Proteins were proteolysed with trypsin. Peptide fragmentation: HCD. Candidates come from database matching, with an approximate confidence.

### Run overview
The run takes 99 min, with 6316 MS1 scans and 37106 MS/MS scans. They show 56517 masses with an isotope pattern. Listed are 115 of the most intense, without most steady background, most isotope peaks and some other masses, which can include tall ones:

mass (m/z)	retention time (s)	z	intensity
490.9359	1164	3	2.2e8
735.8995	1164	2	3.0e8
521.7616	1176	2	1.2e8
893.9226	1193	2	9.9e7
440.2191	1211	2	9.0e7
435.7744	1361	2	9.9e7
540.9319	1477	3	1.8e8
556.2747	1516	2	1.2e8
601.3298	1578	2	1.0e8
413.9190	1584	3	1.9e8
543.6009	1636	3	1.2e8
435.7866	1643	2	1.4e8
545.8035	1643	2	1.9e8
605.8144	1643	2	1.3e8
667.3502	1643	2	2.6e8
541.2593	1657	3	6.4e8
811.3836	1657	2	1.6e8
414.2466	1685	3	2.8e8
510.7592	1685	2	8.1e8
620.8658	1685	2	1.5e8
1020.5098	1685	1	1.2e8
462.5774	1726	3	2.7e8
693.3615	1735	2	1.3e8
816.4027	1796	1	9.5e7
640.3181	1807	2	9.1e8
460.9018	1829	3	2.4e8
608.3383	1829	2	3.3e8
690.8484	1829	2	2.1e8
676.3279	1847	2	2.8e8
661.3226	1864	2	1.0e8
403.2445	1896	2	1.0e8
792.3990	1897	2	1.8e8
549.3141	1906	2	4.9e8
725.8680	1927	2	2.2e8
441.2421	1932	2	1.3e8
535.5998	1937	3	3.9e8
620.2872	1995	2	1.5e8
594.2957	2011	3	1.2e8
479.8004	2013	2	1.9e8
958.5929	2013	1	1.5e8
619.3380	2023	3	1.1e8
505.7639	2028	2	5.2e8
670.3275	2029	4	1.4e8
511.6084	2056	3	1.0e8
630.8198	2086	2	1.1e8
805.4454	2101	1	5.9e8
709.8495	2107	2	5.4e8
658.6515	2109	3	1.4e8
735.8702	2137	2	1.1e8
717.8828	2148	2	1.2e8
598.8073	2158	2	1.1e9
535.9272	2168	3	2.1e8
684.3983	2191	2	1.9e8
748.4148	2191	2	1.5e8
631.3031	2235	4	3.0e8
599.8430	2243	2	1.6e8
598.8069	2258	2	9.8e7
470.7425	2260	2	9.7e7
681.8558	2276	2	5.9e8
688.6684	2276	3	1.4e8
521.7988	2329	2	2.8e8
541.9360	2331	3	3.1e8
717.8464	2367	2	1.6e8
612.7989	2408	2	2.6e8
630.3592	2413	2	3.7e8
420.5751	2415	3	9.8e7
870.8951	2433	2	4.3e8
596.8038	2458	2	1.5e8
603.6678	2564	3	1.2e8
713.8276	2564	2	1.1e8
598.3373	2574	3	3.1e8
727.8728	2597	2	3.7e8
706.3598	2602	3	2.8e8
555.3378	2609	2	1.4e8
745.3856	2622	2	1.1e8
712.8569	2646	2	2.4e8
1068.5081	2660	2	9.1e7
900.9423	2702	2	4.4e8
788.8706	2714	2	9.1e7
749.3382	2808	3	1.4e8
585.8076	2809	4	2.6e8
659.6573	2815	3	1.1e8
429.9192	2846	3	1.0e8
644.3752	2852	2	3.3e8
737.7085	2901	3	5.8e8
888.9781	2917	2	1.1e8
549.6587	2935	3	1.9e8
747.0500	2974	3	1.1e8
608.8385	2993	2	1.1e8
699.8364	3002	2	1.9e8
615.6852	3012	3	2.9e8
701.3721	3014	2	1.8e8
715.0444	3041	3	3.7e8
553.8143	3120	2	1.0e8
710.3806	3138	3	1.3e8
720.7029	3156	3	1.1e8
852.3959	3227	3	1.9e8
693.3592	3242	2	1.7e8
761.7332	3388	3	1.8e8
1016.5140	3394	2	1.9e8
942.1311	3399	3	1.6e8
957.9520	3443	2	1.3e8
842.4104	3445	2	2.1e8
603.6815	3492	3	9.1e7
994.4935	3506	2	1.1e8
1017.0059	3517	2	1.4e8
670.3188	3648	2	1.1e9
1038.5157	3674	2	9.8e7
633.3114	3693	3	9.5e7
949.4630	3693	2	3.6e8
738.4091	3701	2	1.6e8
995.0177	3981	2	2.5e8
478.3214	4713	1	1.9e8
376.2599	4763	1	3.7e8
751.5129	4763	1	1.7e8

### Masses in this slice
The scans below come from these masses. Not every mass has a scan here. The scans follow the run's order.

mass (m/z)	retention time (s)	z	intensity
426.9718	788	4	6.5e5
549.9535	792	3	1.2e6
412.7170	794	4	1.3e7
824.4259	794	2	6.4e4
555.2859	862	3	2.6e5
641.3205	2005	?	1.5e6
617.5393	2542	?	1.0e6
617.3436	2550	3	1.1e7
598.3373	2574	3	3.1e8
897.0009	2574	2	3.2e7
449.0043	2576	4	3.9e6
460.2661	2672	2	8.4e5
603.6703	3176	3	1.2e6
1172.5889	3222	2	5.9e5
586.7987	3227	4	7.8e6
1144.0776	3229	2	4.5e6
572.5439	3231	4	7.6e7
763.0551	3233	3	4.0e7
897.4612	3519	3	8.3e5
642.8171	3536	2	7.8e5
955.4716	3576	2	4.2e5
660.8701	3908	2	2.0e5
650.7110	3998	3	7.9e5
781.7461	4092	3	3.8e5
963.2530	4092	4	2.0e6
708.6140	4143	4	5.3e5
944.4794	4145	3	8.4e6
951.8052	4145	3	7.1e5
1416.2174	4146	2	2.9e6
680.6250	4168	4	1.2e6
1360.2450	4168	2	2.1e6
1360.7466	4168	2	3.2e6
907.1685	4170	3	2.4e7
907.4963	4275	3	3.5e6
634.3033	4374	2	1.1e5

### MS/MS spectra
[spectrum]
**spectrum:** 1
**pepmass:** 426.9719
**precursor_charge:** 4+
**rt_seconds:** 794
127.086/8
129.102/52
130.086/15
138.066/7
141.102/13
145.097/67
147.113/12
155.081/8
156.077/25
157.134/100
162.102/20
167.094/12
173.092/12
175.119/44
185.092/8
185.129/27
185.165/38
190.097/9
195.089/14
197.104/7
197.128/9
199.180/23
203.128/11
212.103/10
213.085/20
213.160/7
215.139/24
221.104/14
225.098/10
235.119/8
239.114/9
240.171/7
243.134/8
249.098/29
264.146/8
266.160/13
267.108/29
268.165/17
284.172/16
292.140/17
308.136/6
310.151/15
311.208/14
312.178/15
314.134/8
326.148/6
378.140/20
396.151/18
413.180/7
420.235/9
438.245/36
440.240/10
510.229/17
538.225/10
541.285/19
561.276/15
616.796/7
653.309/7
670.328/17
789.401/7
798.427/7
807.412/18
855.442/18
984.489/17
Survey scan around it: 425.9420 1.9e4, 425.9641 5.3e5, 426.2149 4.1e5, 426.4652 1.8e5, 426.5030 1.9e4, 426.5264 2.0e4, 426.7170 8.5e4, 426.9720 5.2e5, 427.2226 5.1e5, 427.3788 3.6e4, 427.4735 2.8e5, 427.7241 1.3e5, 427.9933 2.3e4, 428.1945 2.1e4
Possible identities:
  VLLEEHEK[Carbamidomethyl]ETQHR: low
  VLLEEHE[Carbamidomethyl]KETQHR: very low
What each peak is under the best match: y1 = 175.119; a2 = 185.165; b2 = 213.160; y2 = 312.178; y3 = 440.240; y4 = 541.285; y8++ = 561.276; y9-H2O++ = 616.796; y5 = 670.328; y6 = 855.442; y7 = 984.489

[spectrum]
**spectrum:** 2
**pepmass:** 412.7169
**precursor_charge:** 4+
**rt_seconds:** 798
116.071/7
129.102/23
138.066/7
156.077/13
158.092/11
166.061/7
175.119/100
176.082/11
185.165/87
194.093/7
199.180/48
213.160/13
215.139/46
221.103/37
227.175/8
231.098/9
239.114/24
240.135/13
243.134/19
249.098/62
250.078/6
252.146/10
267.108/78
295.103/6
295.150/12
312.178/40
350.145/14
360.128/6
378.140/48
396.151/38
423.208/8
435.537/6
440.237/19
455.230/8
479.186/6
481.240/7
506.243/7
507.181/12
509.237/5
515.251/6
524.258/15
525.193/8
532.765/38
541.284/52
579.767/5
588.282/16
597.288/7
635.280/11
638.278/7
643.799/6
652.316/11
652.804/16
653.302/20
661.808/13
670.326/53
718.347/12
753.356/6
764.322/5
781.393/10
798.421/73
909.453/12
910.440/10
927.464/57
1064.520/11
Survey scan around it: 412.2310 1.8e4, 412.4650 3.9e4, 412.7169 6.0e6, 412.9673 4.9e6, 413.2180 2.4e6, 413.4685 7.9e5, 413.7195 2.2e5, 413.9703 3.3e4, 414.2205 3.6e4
Possible identities:
  VLLEEHEKETQHR: high
What each peak is: y1-NH3 = 158.092; y1 = 175.119; a2 = 185.165; int(LL-CO) = 199.180; b2 = 213.160; int(LE-CO) = 215.139; int(LL) = 227.175; int(ET) = 231.098; int(EH-CO) = 239.114; int(LE) = 243.134; int(EH-H2O) = 249.098; int(EH) = 267.108; y2-NH3 = 295.150; y2 = 312.178; int(EEH-H2O) = 378.140; int(EEH) = 396.151; y3-NH3 = 423.208; y3 = 440.237; y7-H2O++ = 455.230; int(LEEH) = 509.237; y4-NH3 = 524.258; int(EEHE) = 525.193; y8++ = 532.765; y4 = 541.284; y9-H2O++ = 588.282; y9++ = 597.288; y5-H2O = 652.316; y10-H2O++ = 652.804; y5-NH3 = 653.302; y10++ = 661.808; y5 = 670.326; y11++ = 718.347; y6-NH3 = 781.393; y6 = 798.421; y7-H2O = 909.453; y7-NH3 = 910.440; y7 = 927.464; y8 = 1064.520

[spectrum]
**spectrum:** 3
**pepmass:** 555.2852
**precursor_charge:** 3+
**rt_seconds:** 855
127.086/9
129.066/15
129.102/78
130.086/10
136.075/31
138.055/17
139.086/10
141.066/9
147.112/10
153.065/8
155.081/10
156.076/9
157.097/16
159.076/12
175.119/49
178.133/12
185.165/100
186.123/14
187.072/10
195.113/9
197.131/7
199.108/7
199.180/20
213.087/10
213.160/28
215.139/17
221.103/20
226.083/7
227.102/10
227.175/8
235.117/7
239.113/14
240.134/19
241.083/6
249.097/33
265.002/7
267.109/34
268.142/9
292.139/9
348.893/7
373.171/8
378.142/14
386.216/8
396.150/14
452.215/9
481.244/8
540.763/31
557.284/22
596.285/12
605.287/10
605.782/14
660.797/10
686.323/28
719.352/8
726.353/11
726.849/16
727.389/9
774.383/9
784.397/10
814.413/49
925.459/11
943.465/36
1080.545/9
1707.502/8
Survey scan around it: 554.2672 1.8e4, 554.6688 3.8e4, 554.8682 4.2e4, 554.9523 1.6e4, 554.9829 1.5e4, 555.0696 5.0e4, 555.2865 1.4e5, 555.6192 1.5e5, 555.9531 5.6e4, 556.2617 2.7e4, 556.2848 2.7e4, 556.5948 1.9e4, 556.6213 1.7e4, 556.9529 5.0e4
Relative to scan 2, the neutral mass is about 16.00 Da heavier. The peaks in common include scan 2's b2 and y1. Shifted by that mass, divided by the ion's charge: scan 2's y4 to 557.284, y5 to 686.323, y6 to 814.413, y7 to 943.465, y8++ to 540.763.
Possible identities:
  VLLEEHEKETQH[Oxidation]R: medium
What each peak is: y2-NH3++ = 156.076; y1 = 175.119; a2 = 185.165; b2 = 213.160; int(EEH-H2O) = 378.142; int(EEH) = 396.150; b8-NH3++ = 481.244; y8++ = 540.763; y4 = 557.284; y9-H2O++ = 596.285; y9++ = 605.287; y10-H2O++ = 660.797; y5 = 686.323; y11++ = 726.353; y11++ isotope = 726.849; y12-NH3++ = 774.383; y6 = 814.413; y7-H2O = 925.459; y7 = 943.465

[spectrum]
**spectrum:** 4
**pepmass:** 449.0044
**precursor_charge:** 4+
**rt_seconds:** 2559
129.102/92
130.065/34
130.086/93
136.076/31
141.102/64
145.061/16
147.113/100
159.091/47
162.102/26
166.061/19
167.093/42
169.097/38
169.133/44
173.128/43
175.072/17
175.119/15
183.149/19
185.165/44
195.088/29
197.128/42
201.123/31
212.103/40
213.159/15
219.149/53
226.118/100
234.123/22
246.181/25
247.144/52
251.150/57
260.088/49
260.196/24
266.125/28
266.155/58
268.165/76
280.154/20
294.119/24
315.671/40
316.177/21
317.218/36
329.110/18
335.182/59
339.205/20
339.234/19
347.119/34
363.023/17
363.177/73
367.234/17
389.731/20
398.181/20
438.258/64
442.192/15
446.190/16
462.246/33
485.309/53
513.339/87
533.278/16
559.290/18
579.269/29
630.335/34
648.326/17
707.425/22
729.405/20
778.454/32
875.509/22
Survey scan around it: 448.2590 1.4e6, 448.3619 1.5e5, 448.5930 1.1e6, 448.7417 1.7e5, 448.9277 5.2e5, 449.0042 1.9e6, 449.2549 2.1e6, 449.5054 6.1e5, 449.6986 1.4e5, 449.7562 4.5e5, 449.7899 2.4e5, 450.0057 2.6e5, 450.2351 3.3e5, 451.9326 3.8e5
Possible identities:
  LSSGDVFVIPAGHPVAVK: fairly high
What each peak is: y1-H2O = 129.102; y1-NH3 = 130.086; y1 = 147.113; a2 = 173.128; b2 = 201.123; int(PAG) = 226.118; y2 = 246.181; int(SGD) = 260.088; int(AGH) = 266.125; int(PVA) = 268.165; y3 = 317.218; int(IPAG) = 339.205; int(SSGD) = 347.119; int(PAGH) = 363.177; int(PVAV) = 367.234; y8++ = 389.731; y9++ = 438.258; b5-H2O = 442.192; y5 = 513.339; y7 = 707.425; y8 = 778.454; y9 = 875.509

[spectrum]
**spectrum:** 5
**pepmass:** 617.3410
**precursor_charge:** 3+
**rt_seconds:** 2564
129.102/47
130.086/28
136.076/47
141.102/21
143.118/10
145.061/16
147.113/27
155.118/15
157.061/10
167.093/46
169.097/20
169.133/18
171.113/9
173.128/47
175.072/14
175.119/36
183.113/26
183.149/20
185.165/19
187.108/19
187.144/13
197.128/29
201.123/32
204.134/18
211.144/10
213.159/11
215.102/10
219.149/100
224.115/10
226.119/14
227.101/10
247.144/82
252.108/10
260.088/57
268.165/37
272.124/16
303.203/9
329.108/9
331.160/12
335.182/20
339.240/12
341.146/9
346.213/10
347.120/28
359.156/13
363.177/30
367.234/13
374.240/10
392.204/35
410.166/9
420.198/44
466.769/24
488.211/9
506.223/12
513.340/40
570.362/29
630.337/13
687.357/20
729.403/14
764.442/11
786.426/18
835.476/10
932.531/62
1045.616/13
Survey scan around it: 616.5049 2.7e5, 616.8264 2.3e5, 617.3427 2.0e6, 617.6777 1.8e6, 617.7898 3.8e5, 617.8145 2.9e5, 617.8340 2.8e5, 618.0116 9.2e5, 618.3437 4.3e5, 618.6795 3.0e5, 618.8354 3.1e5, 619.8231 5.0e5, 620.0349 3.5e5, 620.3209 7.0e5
Possible identities: unassigned

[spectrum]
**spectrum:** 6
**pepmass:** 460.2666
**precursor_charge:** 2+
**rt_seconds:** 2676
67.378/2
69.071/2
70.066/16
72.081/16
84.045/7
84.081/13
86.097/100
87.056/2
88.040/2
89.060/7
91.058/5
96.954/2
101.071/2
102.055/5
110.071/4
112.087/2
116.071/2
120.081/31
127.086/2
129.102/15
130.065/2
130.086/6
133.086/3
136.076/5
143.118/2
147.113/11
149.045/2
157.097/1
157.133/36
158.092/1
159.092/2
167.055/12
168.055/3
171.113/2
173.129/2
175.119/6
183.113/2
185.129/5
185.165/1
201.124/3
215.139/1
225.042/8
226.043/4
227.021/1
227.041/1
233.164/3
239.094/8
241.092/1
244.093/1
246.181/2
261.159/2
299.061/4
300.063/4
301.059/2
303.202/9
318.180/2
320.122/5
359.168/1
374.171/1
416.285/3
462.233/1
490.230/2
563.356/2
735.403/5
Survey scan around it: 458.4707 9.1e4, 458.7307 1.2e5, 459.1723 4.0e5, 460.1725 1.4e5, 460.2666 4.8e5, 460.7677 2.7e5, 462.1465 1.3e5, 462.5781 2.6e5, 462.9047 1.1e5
Possible identities:
  ALGDFLGVK: high
What each peak is: V immonium = 72.081; K-NH3 immonium = 84.081; L/I immonium = 86.097; D immonium = 88.040; F immonium = 120.081; y1-H2O = 129.102; y1-NH3 = 130.086; int(LG-CO) = 143.118; y1 = 147.113; int(GV) = 157.097; a2 = 157.133; int(LG) = 171.113; b2 = 185.129; int(FL-CO) = 233.164; y2 = 246.181; int(FL) = 261.159; y3 = 303.202; int(FLG) = 318.180; int(GDF) = 320.122; y4 = 416.285; y5 = 563.356; y7 = 735.403

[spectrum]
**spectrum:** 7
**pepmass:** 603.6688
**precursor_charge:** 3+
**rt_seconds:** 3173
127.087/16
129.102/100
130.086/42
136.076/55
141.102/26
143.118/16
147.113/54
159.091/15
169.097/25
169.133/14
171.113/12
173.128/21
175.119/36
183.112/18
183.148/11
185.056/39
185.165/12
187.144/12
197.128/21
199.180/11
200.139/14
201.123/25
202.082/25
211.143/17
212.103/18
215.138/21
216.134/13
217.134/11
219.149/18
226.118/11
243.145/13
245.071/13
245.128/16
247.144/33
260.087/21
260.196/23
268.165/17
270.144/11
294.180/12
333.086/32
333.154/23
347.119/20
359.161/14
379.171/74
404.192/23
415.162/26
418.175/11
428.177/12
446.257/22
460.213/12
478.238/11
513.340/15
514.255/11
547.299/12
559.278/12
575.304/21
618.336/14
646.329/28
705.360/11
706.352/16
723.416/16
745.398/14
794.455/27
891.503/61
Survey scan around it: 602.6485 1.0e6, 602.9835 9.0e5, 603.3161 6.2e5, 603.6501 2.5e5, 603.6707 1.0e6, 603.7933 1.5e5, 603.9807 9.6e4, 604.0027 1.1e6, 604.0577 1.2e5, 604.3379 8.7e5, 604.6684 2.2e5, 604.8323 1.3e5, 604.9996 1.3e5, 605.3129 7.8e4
Possible identities:
  LSSGDVFVIPAGH[Oxidation]PVAVK: very low
  LSSGDVFVIPAGHPVSVK: very low
What each peak is under the best match: y1-H2O = 129.102; y1-NH3 = 130.086; y1 = 147.113; a2 = 173.128; b2-H2O = 183.112; b2 = 201.123; int(PAG) = 226.118; int(SGD) = 260.087; int(PVA) = 268.165; b3-H2O = 270.144; int(SSGD) = 347.119; int(PAGH[Oxidation]) = 379.171; y9++ = 446.257; y5 = 513.340; b6 = 559.278; b7 = 706.352; y7 = 723.416; y8 = 794.455; y9 = 891.503

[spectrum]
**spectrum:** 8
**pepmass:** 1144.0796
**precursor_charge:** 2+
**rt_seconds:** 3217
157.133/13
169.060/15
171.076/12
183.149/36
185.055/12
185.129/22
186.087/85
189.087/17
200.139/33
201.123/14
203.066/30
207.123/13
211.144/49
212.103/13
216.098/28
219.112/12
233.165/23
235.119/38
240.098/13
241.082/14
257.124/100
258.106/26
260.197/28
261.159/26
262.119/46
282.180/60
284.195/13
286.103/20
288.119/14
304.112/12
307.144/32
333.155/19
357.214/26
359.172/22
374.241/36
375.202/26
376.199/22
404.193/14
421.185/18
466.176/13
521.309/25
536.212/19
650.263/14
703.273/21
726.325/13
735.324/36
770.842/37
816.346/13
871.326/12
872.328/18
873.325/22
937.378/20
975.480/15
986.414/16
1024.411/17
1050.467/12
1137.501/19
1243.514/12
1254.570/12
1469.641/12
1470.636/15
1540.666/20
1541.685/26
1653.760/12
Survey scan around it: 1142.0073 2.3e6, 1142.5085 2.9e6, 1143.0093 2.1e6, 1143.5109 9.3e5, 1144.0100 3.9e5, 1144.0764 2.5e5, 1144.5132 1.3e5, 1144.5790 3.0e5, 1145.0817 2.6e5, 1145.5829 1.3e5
Possible identities:
  ANAFLSPHHYDSEAILFNIK: high
What each peak is: b2-NH3 = 169.060; b2 = 186.087; b3-NH3 = 240.098; b3 = 257.124; y2 = 260.197; int(SEA) = 288.119; int(NAF) = 333.155; y3-NH3 = 357.214; y3 = 374.241; int(LFN) = 375.202; a4 = 376.199; b4 = 404.193; y4 = 521.309; int(PHHYD) = 650.263; b13-H2O++ = 726.325; b13++ = 735.324; b14++ = 770.842; b9 = 975.480; b13 = 1469.641; b13 isotope = 1470.636; b14 = 1540.666; b15 = 1653.760

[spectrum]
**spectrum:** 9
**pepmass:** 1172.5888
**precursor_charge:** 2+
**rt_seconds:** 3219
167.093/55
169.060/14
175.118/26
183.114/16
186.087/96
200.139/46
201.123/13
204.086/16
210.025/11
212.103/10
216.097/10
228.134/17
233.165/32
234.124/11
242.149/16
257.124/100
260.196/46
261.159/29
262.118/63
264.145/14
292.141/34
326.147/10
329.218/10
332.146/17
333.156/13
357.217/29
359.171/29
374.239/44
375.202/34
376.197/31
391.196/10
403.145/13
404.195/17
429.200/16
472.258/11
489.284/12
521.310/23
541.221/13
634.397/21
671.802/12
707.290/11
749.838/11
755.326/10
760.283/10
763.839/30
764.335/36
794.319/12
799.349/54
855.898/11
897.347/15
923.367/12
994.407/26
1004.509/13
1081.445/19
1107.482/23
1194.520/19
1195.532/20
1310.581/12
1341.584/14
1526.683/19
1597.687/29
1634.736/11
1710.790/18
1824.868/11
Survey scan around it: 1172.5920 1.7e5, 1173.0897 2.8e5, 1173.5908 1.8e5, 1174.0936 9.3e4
Possible identities:
  ANAFLSPH[Carbamidomethyl]HYDSEAILFNIK: very low
  ANAFLSPHH[Carbamidomethyl]YDSEAILFNIK: very low
  ANAFLSPHHYD[Carbamidomethyl]SEAILFNIK: very low
What each peak is under the best match: b2-NH3 = 169.060; b2 = 186.087; b3 = 257.124; y2 = 260.196; int(NAF) = 333.156; y3-NH3 = 357.217; y3 = 374.239; int(LFN) = 375.202; a4 = 376.197; int(DSEA) = 403.145; b4 = 404.195; int(PH[Carbamidomethyl]H) = 429.200; y4 = 521.310; y5 = 634.397; int(PH[Carbamidomethyl]HYD) = 707.290; b13-NH3++ = 755.326; b13++ = 763.839; b13++ isotope = 764.335; int(PH[Carbamidomethyl]HYDS) = 794.319; b14++ = 799.349; b15++ = 855.898; b11 = 1310.581; b13 = 1526.683; b14 = 1597.687; b15 = 1710.790

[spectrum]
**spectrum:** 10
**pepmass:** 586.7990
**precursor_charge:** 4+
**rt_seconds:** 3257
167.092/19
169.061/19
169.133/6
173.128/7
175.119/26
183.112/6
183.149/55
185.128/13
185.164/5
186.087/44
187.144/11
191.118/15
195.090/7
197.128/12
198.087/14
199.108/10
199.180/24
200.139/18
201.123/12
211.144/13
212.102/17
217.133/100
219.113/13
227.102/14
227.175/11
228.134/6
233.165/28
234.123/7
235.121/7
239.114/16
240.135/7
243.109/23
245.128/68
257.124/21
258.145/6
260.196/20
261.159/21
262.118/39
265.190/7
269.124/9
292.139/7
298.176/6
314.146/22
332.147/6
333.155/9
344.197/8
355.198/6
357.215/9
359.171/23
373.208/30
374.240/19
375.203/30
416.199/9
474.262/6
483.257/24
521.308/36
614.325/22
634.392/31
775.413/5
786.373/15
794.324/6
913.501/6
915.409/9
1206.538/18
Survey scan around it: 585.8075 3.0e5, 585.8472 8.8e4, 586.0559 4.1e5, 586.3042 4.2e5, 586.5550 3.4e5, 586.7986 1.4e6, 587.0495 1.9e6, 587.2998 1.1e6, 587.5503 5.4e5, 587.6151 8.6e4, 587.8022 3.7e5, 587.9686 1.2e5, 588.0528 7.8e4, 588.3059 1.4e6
Possible identities:
  ANAFLSPH[Carbamidomethyl]HYDSEAILFNIK: very low
  ANAFLSPHH[Carbamidomethyl]YDSEAILFNIK: very low
What each peak is under the best match: b2-NH3 = 169.061; b2 = 186.087; b3-H2O = 239.114; b3 = 257.124; y2 = 260.196; y4++ = 261.159; int(LSP) = 298.176; int(NAF) = 333.155; y3-NH3 = 357.215; y3 = 374.240; int(LFN) = 375.203; y4 = 521.308; y5 = 634.392; int(PH[Carbamidomethyl]HYDS) = 794.324

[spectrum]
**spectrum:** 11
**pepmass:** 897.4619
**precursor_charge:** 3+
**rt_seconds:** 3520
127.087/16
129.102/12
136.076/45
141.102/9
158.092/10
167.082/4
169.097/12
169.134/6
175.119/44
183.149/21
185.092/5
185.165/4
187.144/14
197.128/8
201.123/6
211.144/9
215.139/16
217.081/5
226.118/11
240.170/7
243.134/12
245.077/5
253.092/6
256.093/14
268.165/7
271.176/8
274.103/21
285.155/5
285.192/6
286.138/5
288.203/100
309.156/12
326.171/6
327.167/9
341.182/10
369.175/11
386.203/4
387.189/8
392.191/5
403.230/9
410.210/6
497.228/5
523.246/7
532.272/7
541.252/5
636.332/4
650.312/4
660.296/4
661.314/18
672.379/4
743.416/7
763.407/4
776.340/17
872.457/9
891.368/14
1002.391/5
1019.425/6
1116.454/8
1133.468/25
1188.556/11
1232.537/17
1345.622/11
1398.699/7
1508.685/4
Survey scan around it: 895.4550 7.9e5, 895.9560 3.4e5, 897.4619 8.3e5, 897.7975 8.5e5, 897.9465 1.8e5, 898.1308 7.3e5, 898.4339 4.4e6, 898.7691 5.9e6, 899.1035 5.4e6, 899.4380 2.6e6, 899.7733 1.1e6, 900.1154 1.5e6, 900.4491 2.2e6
Possible identities:
  LETIGNLIHDSVPISNDEANNAVVR: fairly high
What each peak is: y1-NH3 = 158.092; y1 = 175.119; a2 = 215.139; b2 = 243.134; b3-H2O = 326.171; y6 = 672.379; y7 = 743.416; y8 = 872.457; y11 = 1188.556; y13 = 1398.699

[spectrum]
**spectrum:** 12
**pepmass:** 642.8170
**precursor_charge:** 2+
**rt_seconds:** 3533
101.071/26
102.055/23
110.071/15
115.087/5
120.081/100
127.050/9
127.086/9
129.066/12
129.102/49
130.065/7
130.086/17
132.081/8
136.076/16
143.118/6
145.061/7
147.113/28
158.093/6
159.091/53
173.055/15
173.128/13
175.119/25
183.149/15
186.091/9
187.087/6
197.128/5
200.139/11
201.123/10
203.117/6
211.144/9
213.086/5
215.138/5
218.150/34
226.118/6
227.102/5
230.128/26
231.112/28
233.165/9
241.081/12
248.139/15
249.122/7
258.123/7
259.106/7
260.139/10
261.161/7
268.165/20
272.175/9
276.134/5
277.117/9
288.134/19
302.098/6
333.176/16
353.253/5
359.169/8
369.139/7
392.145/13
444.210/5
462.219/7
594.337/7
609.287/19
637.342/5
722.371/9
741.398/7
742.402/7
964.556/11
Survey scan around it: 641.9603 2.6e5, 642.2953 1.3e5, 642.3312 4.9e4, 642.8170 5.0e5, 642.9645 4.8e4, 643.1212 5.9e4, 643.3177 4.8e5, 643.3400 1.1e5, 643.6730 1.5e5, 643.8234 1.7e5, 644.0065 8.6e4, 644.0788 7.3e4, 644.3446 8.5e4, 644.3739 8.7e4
Possible identities:
  QFTWIFEDAK: high
What each peak is: a1 = 101.071; E immonium = 102.055; F immonium = 120.081; y1-H2O = 129.102; y1-NH3 = 130.086; y1 = 147.113; W immonium = 159.091; y2-H2O = 200.139; y2-NH3 = 201.123; y2 = 218.150; int(FT-H2O) = 231.112; int(IF-CO) = 233.165; a2 = 248.139; int(FT) = 249.122; b2-H2O = 258.123; b2-NH3 = 259.106; int(TW-CO) = 260.139; int(IF) = 261.161; b2 = 276.134; int(FE) = 277.117; int(TW) = 288.134; y3 = 333.176; b3-H2O = 359.169; int(FED) = 392.145; y4-H2O = 444.210; y4 = 462.219; y5 = 609.287; y6 = 722.371

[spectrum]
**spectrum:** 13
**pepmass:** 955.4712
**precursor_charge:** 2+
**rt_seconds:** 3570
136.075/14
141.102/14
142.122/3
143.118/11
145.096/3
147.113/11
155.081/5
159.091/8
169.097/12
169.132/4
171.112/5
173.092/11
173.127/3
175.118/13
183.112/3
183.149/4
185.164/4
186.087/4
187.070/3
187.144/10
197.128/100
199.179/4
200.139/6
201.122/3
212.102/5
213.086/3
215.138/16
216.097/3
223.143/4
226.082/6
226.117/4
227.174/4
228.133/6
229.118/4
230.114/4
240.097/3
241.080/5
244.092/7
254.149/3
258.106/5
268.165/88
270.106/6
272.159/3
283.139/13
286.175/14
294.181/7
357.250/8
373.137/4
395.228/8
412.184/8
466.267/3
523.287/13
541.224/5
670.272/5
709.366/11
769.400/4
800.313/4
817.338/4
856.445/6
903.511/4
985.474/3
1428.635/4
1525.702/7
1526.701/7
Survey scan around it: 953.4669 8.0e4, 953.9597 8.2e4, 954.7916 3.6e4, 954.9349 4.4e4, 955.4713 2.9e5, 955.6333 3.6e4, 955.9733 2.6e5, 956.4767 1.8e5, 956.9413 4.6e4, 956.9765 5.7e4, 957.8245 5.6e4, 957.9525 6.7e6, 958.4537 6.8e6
Possible identities:
  ITAVPANEEEFWGATFK: high
What each peak is: int(PA-CO) = 141.102; int(AV-CO) = 143.118; int(TA-CO) = 145.096; y1 = 147.113; int(TA-H2O) = 155.081; W immonium = 159.091; int(PA) = 169.097; int(AV) = 171.112; int(TA) = 173.092; int(AN) = 186.087; a2 = 187.144; b2-H2O = 197.128; int(GAT-H2O) = 212.102; b2 = 215.138; int(NE-CO) = 216.097; int(NE-H2O) = 226.082; int(GAT) = 230.114; int(NE) = 244.092; int(TAV-H2O) = 254.149; b3-H2O = 268.165; int(TAV) = 272.159; int(PAN) = 283.139; b3 = 286.175; y2 = 294.181; int(NEE) = 373.137; y3 = 395.228; int(PANE) = 412.184; y4 = 466.267; y5 = 523.287; int(PANEE) = 541.224; y6 = 709.366; y8 = 985.474; y12 = 1428.635; y13 = 1525.702; y13 isotope = 1526.701

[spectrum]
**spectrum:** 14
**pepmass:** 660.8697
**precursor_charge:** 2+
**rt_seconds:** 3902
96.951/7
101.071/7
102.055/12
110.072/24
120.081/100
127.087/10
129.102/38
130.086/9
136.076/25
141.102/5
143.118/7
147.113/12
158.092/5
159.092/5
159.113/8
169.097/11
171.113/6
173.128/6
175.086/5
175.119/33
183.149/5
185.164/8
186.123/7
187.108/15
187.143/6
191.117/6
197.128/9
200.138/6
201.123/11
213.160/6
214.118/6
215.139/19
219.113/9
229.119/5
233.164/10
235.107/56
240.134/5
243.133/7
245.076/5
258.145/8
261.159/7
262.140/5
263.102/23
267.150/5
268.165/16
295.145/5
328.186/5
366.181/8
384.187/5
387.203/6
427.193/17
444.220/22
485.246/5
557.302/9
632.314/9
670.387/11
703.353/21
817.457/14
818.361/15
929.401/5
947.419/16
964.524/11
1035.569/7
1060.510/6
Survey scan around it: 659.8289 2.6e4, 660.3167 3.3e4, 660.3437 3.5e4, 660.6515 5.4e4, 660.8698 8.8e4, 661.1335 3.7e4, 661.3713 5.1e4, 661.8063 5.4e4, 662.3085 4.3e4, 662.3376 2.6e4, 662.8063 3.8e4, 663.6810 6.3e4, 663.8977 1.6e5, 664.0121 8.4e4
Possible identities:
  VSVAFFLIPGDR: high
What each peak is: F immonium = 120.081; y1-NH3 = 158.092; a2 = 159.113; b2-H2O = 169.097; y1 = 175.119; b2 = 187.108; int(SVA-H2O) = 240.134; int(SVA) = 258.145; b3-H2O = 268.165; int(AFF) = 366.181; y4-NH3 = 427.193; y4 = 444.220; y5 = 557.302; y6 = 670.387; y7 = 817.457; y8 = 964.524; y9 = 1035.569

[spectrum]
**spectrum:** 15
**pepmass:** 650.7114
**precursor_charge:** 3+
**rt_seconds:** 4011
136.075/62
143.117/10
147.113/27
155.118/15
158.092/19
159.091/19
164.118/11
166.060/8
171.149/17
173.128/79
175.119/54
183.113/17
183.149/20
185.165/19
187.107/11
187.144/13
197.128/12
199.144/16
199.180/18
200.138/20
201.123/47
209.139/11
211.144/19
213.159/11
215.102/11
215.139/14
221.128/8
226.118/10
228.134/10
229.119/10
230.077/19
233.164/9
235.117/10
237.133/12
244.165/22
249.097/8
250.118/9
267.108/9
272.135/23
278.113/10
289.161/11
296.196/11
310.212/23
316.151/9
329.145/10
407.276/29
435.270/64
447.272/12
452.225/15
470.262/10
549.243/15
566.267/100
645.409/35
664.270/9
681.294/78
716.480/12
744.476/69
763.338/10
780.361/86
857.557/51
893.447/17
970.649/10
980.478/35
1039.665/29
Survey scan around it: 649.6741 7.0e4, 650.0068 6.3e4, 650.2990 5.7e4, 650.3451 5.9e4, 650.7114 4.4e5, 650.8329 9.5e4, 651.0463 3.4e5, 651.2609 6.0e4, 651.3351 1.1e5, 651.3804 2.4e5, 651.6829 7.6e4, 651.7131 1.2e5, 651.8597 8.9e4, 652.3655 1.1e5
Possible identities:
  VVVHPLVLLSIVDNYNR: high
What each peak is: Y immonium = 136.075; y1-NH3 = 158.092; a2 = 171.149; int(LS-CO) = 173.128; y1 = 175.119; int(LS-H2O) = 183.113; int(PL-CO) = 183.149; int(LV-CO) = 185.165; int(VD-CO) = 187.107; b2 = 199.144; int(LS) = 201.123; int(VH-CO) = 209.139; int(PL) = 211.144; int(LV) = 213.159; int(VD) = 215.102; int(DN) = 230.077; int(HP) = 235.117; int(VH) = 237.133; int(NY-CO) = 250.118; y2-NH3 = 272.135; int(NY) = 278.113; y2 = 289.161; int(PLV) = 310.212; int(VDN) = 329.145; a4 = 407.276; b4 = 435.270; int(VHPL) = 447.272; y3 = 452.225; y4-NH3 = 549.243; y4 = 566.267; b6 = 645.409; y5-NH3 = 664.270; y5 = 681.294; a7 = 716.480; b7 = 744.476; y6-NH3 = 763.338; y6 = 780.361; b8 = 857.557; y7 = 893.447; b9 = 970.649; y8 = 980.478; b10-H2O = 1039.665

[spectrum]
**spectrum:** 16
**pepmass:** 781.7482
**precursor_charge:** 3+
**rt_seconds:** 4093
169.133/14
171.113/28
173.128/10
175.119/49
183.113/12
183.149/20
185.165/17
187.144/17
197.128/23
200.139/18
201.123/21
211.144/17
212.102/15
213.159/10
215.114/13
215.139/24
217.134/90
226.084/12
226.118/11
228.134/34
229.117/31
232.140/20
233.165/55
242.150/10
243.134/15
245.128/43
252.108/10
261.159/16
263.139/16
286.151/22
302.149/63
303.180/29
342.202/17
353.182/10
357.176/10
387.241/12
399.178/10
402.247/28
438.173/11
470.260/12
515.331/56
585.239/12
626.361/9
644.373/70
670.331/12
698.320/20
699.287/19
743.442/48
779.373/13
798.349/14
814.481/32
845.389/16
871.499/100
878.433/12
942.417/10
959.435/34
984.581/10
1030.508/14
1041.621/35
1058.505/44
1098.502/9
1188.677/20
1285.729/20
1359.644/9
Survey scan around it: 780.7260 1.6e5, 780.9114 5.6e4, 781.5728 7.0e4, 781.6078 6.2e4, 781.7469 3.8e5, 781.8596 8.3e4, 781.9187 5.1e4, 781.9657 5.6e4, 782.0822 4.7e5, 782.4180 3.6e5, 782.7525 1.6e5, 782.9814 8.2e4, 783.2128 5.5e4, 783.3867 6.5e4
Possible identities:
  FIDANHFNVPFGLGAVELVAGR: high
What each peak is: int(VP-CO) = 169.133; int(GL) = 171.113; y1 = 175.119; int(LV-CO) = 185.165; int(VP) = 197.128; int(ID-CO) = 201.123; int(LV) = 213.159; y2-NH3 = 215.114; int(EL-CO) = 215.139; int(PF-CO) = 217.134; int(GLG) = 228.134; int(ID) = 229.117; y2 = 232.140; a2 = 233.165; int(LGA) = 242.150; int(EL) = 243.134; int(PF) = 245.128; int(NH) = 252.108; b2 = 261.159; y3-NH3 = 286.151; int(PFG) = 302.149; y3 = 303.180; int(VEL) = 342.202; int(GAVE) = 357.176; int(NHF) = 399.178; y4 = 402.247; int(DANH) = 438.173; y5 = 515.331; y6-H2O = 626.361; y6 = 644.373; a6 = 670.331; b6 = 698.320; y7 = 743.442; y8 = 814.481; b7 = 845.389; y9 = 871.499; b8-NH3 = 942.417; b8 = 959.435; y10 = 984.581; a9 = 1030.508; y11 = 1041.621; b9 = 1058.505; y12 = 1188.677; y13 = 1285.729; b12 = 1359.644

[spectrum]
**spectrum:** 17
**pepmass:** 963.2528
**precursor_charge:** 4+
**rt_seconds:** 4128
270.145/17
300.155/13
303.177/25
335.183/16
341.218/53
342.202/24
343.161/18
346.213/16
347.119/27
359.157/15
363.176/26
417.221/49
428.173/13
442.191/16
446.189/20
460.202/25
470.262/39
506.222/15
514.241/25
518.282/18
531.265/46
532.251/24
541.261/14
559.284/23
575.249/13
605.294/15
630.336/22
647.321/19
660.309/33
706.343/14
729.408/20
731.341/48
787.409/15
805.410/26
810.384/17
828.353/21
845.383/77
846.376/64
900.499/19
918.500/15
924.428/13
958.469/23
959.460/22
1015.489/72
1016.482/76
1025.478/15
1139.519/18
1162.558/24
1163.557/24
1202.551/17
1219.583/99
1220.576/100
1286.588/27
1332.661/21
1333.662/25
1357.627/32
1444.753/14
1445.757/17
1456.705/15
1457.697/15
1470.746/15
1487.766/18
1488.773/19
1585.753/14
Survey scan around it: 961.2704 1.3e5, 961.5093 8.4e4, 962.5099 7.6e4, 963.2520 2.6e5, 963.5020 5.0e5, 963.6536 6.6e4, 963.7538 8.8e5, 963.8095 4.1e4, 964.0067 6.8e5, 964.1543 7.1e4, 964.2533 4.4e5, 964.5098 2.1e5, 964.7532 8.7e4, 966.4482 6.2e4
Possible identities:
  LSSGDVFVIPAGHPVAVK[Carbamyl]ASSNLDLLGFGINAENNQR: very low
What each peak is: b3-H2O = 270.145; y2 = 303.177; int(LDL) = 342.202; int(NLD) = 343.161; int(VFV) = 346.213; int(SSGD) = 347.119; int(SGDV) = 359.157; int(PAGH) = 363.176; y3 = 417.221; b5-H2O = 442.191; b5 = 460.202; y4-NH3 = 514.241; y4 = 531.265; b6-H2O = 541.261; b19+++ = 630.336; y5 = 660.309; b7 = 706.343; y6 = 731.341; b8-H2O = 787.409; b8 = 805.410; y7-NH3 = 828.353; y7 = 845.383; b9 = 918.500; y8 = 958.469; y9 = 1015.489; y10 = 1162.558; y10 isotope = 1163.557; y11-NH3 = 1202.551; y11 = 1219.583; y11 isotope = 1220.576; y12 = 1332.661; y12 isotope = 1333.662; y13 = 1445.757

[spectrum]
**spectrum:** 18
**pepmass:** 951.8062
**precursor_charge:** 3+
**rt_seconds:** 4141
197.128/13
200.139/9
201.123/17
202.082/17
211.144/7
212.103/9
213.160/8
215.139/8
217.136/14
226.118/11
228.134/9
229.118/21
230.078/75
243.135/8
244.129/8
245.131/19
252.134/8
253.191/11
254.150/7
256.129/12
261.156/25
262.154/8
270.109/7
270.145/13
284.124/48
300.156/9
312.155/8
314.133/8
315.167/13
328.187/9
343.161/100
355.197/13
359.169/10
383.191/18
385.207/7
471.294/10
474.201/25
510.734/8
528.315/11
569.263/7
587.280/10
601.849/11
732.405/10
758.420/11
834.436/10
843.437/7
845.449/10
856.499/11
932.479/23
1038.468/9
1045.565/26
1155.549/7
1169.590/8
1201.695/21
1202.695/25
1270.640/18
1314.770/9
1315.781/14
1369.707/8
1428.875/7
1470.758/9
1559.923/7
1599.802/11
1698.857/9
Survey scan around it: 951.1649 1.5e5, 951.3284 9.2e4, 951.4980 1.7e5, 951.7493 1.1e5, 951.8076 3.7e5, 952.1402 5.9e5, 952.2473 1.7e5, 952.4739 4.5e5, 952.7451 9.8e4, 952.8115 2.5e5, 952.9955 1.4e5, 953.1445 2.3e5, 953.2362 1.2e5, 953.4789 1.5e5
Possible identities: no confident match

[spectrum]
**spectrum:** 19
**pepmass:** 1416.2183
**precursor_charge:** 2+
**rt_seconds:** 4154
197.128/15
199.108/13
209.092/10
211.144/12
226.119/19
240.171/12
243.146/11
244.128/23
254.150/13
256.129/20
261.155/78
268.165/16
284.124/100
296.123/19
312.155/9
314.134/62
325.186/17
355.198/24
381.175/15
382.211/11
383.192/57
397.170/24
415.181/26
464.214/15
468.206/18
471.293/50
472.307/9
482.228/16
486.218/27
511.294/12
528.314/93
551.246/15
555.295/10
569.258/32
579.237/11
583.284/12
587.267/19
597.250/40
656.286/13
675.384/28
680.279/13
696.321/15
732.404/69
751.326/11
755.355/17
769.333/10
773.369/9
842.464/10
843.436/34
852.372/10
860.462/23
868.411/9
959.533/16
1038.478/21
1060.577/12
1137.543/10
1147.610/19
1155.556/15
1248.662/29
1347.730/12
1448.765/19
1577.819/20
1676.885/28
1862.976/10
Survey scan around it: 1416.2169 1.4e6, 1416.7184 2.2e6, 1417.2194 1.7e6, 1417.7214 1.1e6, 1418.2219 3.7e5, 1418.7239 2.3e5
Possible identities:
  VPGEPTDTATSVVETVTSTVQGFGPINK: high
What each peak is: b2 = 197.128; int(PT) = 199.108; int(PI) = 211.144; y2-H2O = 243.146; y2-NH3 = 244.128; b3 = 254.150; y2 = 261.155; int(GPI) = 268.165; int(PGE) = 284.124; int(PTD-H2O) = 296.123; int(PTD) = 314.134; int(PIN) = 325.186; a4 = 355.198; int(PGEP) = 381.175; int(GPIN) = 382.211; b4 = 383.192; int(PTDT) = 415.181; y4 = 471.293; int(PTDTA) = 486.218; y5 = 528.314; int(PTDTAT) = 587.267; int(PGEPTD) = 597.250; y6 = 675.384; b7 = 696.321; y7 = 732.404; y8-NH3 = 843.436; y8 = 860.462; b9 = 868.411; y9 = 959.533; b11-H2O = 1038.478; y10 = 1060.577; b12-H2O = 1137.543; y11 = 1147.610; b12 = 1155.556; y12 = 1248.662; y13 = 1347.730; y14 = 1448.765; y15 = 1577.819; y16 = 1676.885; y18 = 1862.976

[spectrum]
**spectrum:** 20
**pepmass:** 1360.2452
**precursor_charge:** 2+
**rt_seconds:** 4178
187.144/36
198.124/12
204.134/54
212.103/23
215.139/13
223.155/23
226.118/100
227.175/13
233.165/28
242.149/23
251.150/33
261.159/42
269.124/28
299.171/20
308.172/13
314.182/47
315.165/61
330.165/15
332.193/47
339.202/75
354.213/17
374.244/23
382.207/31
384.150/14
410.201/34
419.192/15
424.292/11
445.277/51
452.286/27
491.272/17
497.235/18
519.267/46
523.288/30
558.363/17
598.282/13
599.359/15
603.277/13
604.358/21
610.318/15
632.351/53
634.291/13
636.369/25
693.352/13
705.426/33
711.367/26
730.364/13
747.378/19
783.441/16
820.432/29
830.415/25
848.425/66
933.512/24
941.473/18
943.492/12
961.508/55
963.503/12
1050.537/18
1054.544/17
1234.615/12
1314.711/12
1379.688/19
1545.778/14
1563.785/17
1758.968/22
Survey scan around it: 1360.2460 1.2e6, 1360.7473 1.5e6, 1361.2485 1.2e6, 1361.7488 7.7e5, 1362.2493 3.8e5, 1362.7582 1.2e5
Possible identities:
  TIDPNGLHLPSFSPSPQLIFIIQGK: high
What each peak is: a2 = 187.144; y2 = 204.134; b2 = 215.139; int(PNG) = 269.124; int(IQG) = 299.171; int(GLH) = 308.172; y3-H2O = 314.182; y3-NH3 = 315.165; b3 = 330.165; y3 = 332.193; int(PQL) = 339.202; int(LIF) = 374.244; int(PNGL) = 382.207; int(DPNG) = 384.150; int(PSPQ) = 410.201; int(PSFS) = 419.192; y4 = 445.277; int(PQLI) = 452.286; int(PNGLH) = 519.267; int(PSPQL) = 523.288; y5 = 558.363; b6 = 598.282; int(PSFSPS) = 603.277; int(PNGLHL) = 632.351; int(PSPQLI) = 636.369; b7-H2O = 693.352; y6 = 705.426; b7 = 711.367; b14-NH3++ = 730.364; a8 = 820.432; b8-H2O = 830.415; b8 = 848.425; a9 = 933.512; b9-H2O = 943.492; b9 = 961.508; b13 = 1379.688; b15-H2O = 1545.778; b15 = 1563.785; y16 = 1758.968

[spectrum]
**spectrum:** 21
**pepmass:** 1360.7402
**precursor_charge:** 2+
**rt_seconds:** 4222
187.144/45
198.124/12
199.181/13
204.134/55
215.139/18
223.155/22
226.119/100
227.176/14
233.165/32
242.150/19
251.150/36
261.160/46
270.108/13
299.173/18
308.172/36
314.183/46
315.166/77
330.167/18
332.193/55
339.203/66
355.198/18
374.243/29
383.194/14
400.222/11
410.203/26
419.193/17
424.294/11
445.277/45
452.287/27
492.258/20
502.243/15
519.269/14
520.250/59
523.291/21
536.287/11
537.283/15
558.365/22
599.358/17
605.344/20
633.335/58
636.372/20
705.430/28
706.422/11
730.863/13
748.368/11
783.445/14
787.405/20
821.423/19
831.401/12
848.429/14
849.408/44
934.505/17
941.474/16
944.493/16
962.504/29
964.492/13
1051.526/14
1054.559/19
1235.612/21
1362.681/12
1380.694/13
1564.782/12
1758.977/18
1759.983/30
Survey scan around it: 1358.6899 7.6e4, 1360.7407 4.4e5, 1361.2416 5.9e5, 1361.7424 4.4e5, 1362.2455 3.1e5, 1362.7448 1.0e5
Relative to scan 20, this peptide measures about 0.99 Da heavier. Shared peaks include that scan's b2, b3, y2, y3, y4, y5, y6 and y16. Shifted by that mass: scan 20's b8 to 849.408, b9 to 962.504, b13 to 1380.694, b15 to 1564.782.
Possible identities:
  TIDPN[Deamidated]GLHLPSFSPSPQLIFIIQGK: fairly high
What each peak is: a2 = 187.144; y2 = 204.134; b2 = 215.139; int(PN[Deamidated]G) = 270.108; int(IQG) = 299.173; int(GLH) = 308.172; y3-H2O = 314.183; y3-NH3 = 315.166; b3 = 330.167; y3 = 332.193; int(PQL) = 339.203; int(LIF) = 374.243; int(PN[Deamidated]GL) = 383.194; int(PSPQ) = 410.203; int(PSFS) = 419.193; y4 = 445.277; int(PQLI) = 452.287; int(PN[Deamidated]GLH) = 520.250; int(PSPQL) = 523.291; y5 = 558.365; int(PQLIF) = 599.358; int(PN[Deamidated]GLHL) = 633.335; int(PSPQLI) = 636.372; y6 = 705.430; b14-NH3++ = 730.863; b16++ = 831.401; b8 = 849.408; a9 = 934.505; b9-H2O = 944.493; b9 = 962.504; b13-H2O = 1362.681; b13 = 1380.694; b15 = 1564.782; y16 = 1758.977; y16 isotope = 1759.983

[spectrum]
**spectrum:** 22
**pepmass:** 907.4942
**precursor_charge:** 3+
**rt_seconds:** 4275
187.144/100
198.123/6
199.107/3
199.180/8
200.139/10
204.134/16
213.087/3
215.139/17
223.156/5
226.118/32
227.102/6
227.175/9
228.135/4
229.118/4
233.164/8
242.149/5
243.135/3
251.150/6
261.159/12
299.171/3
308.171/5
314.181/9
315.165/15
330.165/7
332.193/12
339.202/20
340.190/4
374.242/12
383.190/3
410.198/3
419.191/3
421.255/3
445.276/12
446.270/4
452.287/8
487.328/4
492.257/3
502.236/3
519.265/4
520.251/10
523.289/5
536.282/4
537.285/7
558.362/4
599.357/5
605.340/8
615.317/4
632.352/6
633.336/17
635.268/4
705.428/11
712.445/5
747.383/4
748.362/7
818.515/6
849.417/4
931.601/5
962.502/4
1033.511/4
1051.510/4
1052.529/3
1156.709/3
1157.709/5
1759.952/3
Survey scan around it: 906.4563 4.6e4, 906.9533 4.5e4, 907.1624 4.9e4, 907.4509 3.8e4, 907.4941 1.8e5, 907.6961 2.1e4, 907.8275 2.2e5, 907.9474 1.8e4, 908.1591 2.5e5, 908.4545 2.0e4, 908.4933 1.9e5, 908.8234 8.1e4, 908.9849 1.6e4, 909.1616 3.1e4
The same neutral mass as scan 21, at another charge. The peaks in common include that scan's b3, b8, b9, y2, y3, y4, y5 and y6.
Possible identities:
  TIDPN[Deamidated]GLHLPSFSPSPQLIFIIQGK: high
What each peak is: a2 = 187.144; int(PQ-CO) = 198.123; int(LI-CO) = 199.180; y2 = 204.134; int(DP) = 213.087; b2 = 215.139; int(LH-CO) = 223.156; int(PQ) = 226.118; int(LI) = 227.175; int(ID) = 229.118; int(IF-CO) = 233.164; int(QL) = 242.149; int(LH) = 251.150; int(IF) = 261.159; int(IQG) = 299.171; int(GLH) = 308.171; y3-H2O = 314.181; y3-NH3 = 315.165; b3 = 330.165; y3 = 332.193; int(PQL) = 339.202; int(LIF) = 374.242; int(PN[Deamidated]GL) = 383.190; int(PSFS) = 419.191; int(GLHL) = 421.255; y4 = 445.276; int(PQLI) = 452.287; int(LIFI) = 487.328; int(PN[Deamidated]GLH) = 520.251; int(PSPQL) = 523.289; y5 = 558.362; int(PQLIF) = 599.357; int(PN[Deamidated]GLHL) = 633.336; y6 = 705.428; int(PQLIFI) = 712.445; y7 = 818.515; b8 = 849.417; y8 = 931.601; b9 = 962.502; y10 = 1156.709

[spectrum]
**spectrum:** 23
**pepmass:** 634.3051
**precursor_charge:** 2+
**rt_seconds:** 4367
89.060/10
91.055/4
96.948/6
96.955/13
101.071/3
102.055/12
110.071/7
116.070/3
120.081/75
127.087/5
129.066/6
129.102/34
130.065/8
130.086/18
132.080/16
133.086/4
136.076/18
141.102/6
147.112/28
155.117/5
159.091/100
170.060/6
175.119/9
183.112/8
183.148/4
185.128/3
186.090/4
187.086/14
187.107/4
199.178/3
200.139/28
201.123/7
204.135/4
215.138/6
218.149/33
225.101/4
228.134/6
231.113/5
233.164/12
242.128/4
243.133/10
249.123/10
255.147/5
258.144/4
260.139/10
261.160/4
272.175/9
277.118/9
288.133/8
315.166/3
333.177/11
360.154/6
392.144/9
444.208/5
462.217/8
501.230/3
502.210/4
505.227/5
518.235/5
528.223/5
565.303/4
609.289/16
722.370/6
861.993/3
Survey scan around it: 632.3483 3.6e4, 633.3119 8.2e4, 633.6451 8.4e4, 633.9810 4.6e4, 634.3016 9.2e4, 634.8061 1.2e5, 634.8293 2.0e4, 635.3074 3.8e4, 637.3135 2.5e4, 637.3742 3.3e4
Relative to scan 12, this peptide measures about 17.02 Da lighter. Recurring here: scan 12's y1, y2, y3, y4, y5 and y6.
Possible identities:
  [Gln->pyro-Glu]-QFTWIFEDAK: high
What each peak is: Q immonium = 101.071; E immonium = 102.055; F immonium = 120.081; y1-H2O = 129.102; y1-NH3 = 130.086; y1 = 147.112; W immonium = 159.091; y2-H2O = 200.139; y2-NH3 = 201.123; y2 = 218.149; a2 = 231.113; int(IF-CO) = 233.164; int(FT) = 249.123; int(TW-CO) = 260.139; int(IF) = 261.160; int(FE) = 277.118; int(TW) = 288.133; y3-H2O = 315.166; y3 = 333.177; b3 = 360.154; int(FED) = 392.144; y4-H2O = 444.208; y4 = 462.217; int(IFED) = 505.227; b4-H2O = 528.223; y5 = 609.289; y6 = 722.370

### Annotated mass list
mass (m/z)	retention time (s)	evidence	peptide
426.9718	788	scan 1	VLLEEHEK[Carbamidomethyl]ETQHR (uncertain)
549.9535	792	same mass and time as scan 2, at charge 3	VLLEEHEKETQHR
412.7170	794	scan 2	VLLEEHEKETQHR
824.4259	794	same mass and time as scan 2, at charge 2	VLLEEHEKETQHR
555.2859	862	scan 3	VLLEEHEKETQH[Oxidation]R (uncertain)
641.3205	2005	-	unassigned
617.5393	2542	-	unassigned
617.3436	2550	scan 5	unassigned
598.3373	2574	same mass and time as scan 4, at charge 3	LSSGDVFVIPAGHPVAVK
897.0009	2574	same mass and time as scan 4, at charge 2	LSSGDVFVIPAGHPVAVK
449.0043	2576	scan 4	LSSGDVFVIPAGHPVAVK
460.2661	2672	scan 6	ALGDFLGVK
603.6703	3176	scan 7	LSSGDVFVIPAGH[Oxidation]PVAVK (only a guess)
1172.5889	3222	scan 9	ANAFLSPH[Carbamidomethyl]HYDSEAILFNIK (only a guess)
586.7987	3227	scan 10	ANAFLSPH[Carbamidomethyl]HYDSEAILFNIK (only a guess)
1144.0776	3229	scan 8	ANAFLSPHHYDSEAILFNIK
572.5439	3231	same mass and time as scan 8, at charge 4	ANAFLSPHHYDSEAILFNIK
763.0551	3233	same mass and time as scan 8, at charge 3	ANAFLSPHHYDSEAILFNIK
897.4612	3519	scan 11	LETIGNLIHDSVPISNDEANNAVVR
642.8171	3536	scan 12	QFTWIFEDAK
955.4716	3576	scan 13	ITAVPANEEEFWGATFK
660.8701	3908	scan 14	VSVAFFLIPGDR
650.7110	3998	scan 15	VVVHPLVLLSIVDNYNR
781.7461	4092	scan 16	FIDANHFNVPFGLGAVELVAGR
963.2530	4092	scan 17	LSSGDVFVIPAGHPVAVK[Carbamyl]ASSNLDLLGFGINAENNQR (only a guess)
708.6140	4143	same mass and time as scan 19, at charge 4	VPGEPTDTATSVVETVTSTVQGFGPINK
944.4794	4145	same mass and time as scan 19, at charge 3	VPGEPTDTATSVVETVTSTVQGFGPINK
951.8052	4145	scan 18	unassigned
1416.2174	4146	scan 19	VPGEPTDTATSVVETVTSTVQGFGPINK
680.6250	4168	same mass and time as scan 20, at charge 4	TIDPNGLHLPSFSPSPQLIFIIQGK
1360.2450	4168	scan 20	TIDPNGLHLPSFSPSPQLIFIIQGK
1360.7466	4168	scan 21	TIDPN[Deamidated]GLHLPSFSPSPQLIFIIQGK
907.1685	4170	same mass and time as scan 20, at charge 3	TIDPNGLHLPSFSPSPQLIFIIQGK
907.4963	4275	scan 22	TIDPN[Deamidated]GLHLPSFSPSPQLIFIIQGK
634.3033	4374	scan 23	[Gln->pyro-Glu]-QFTWIFEDAK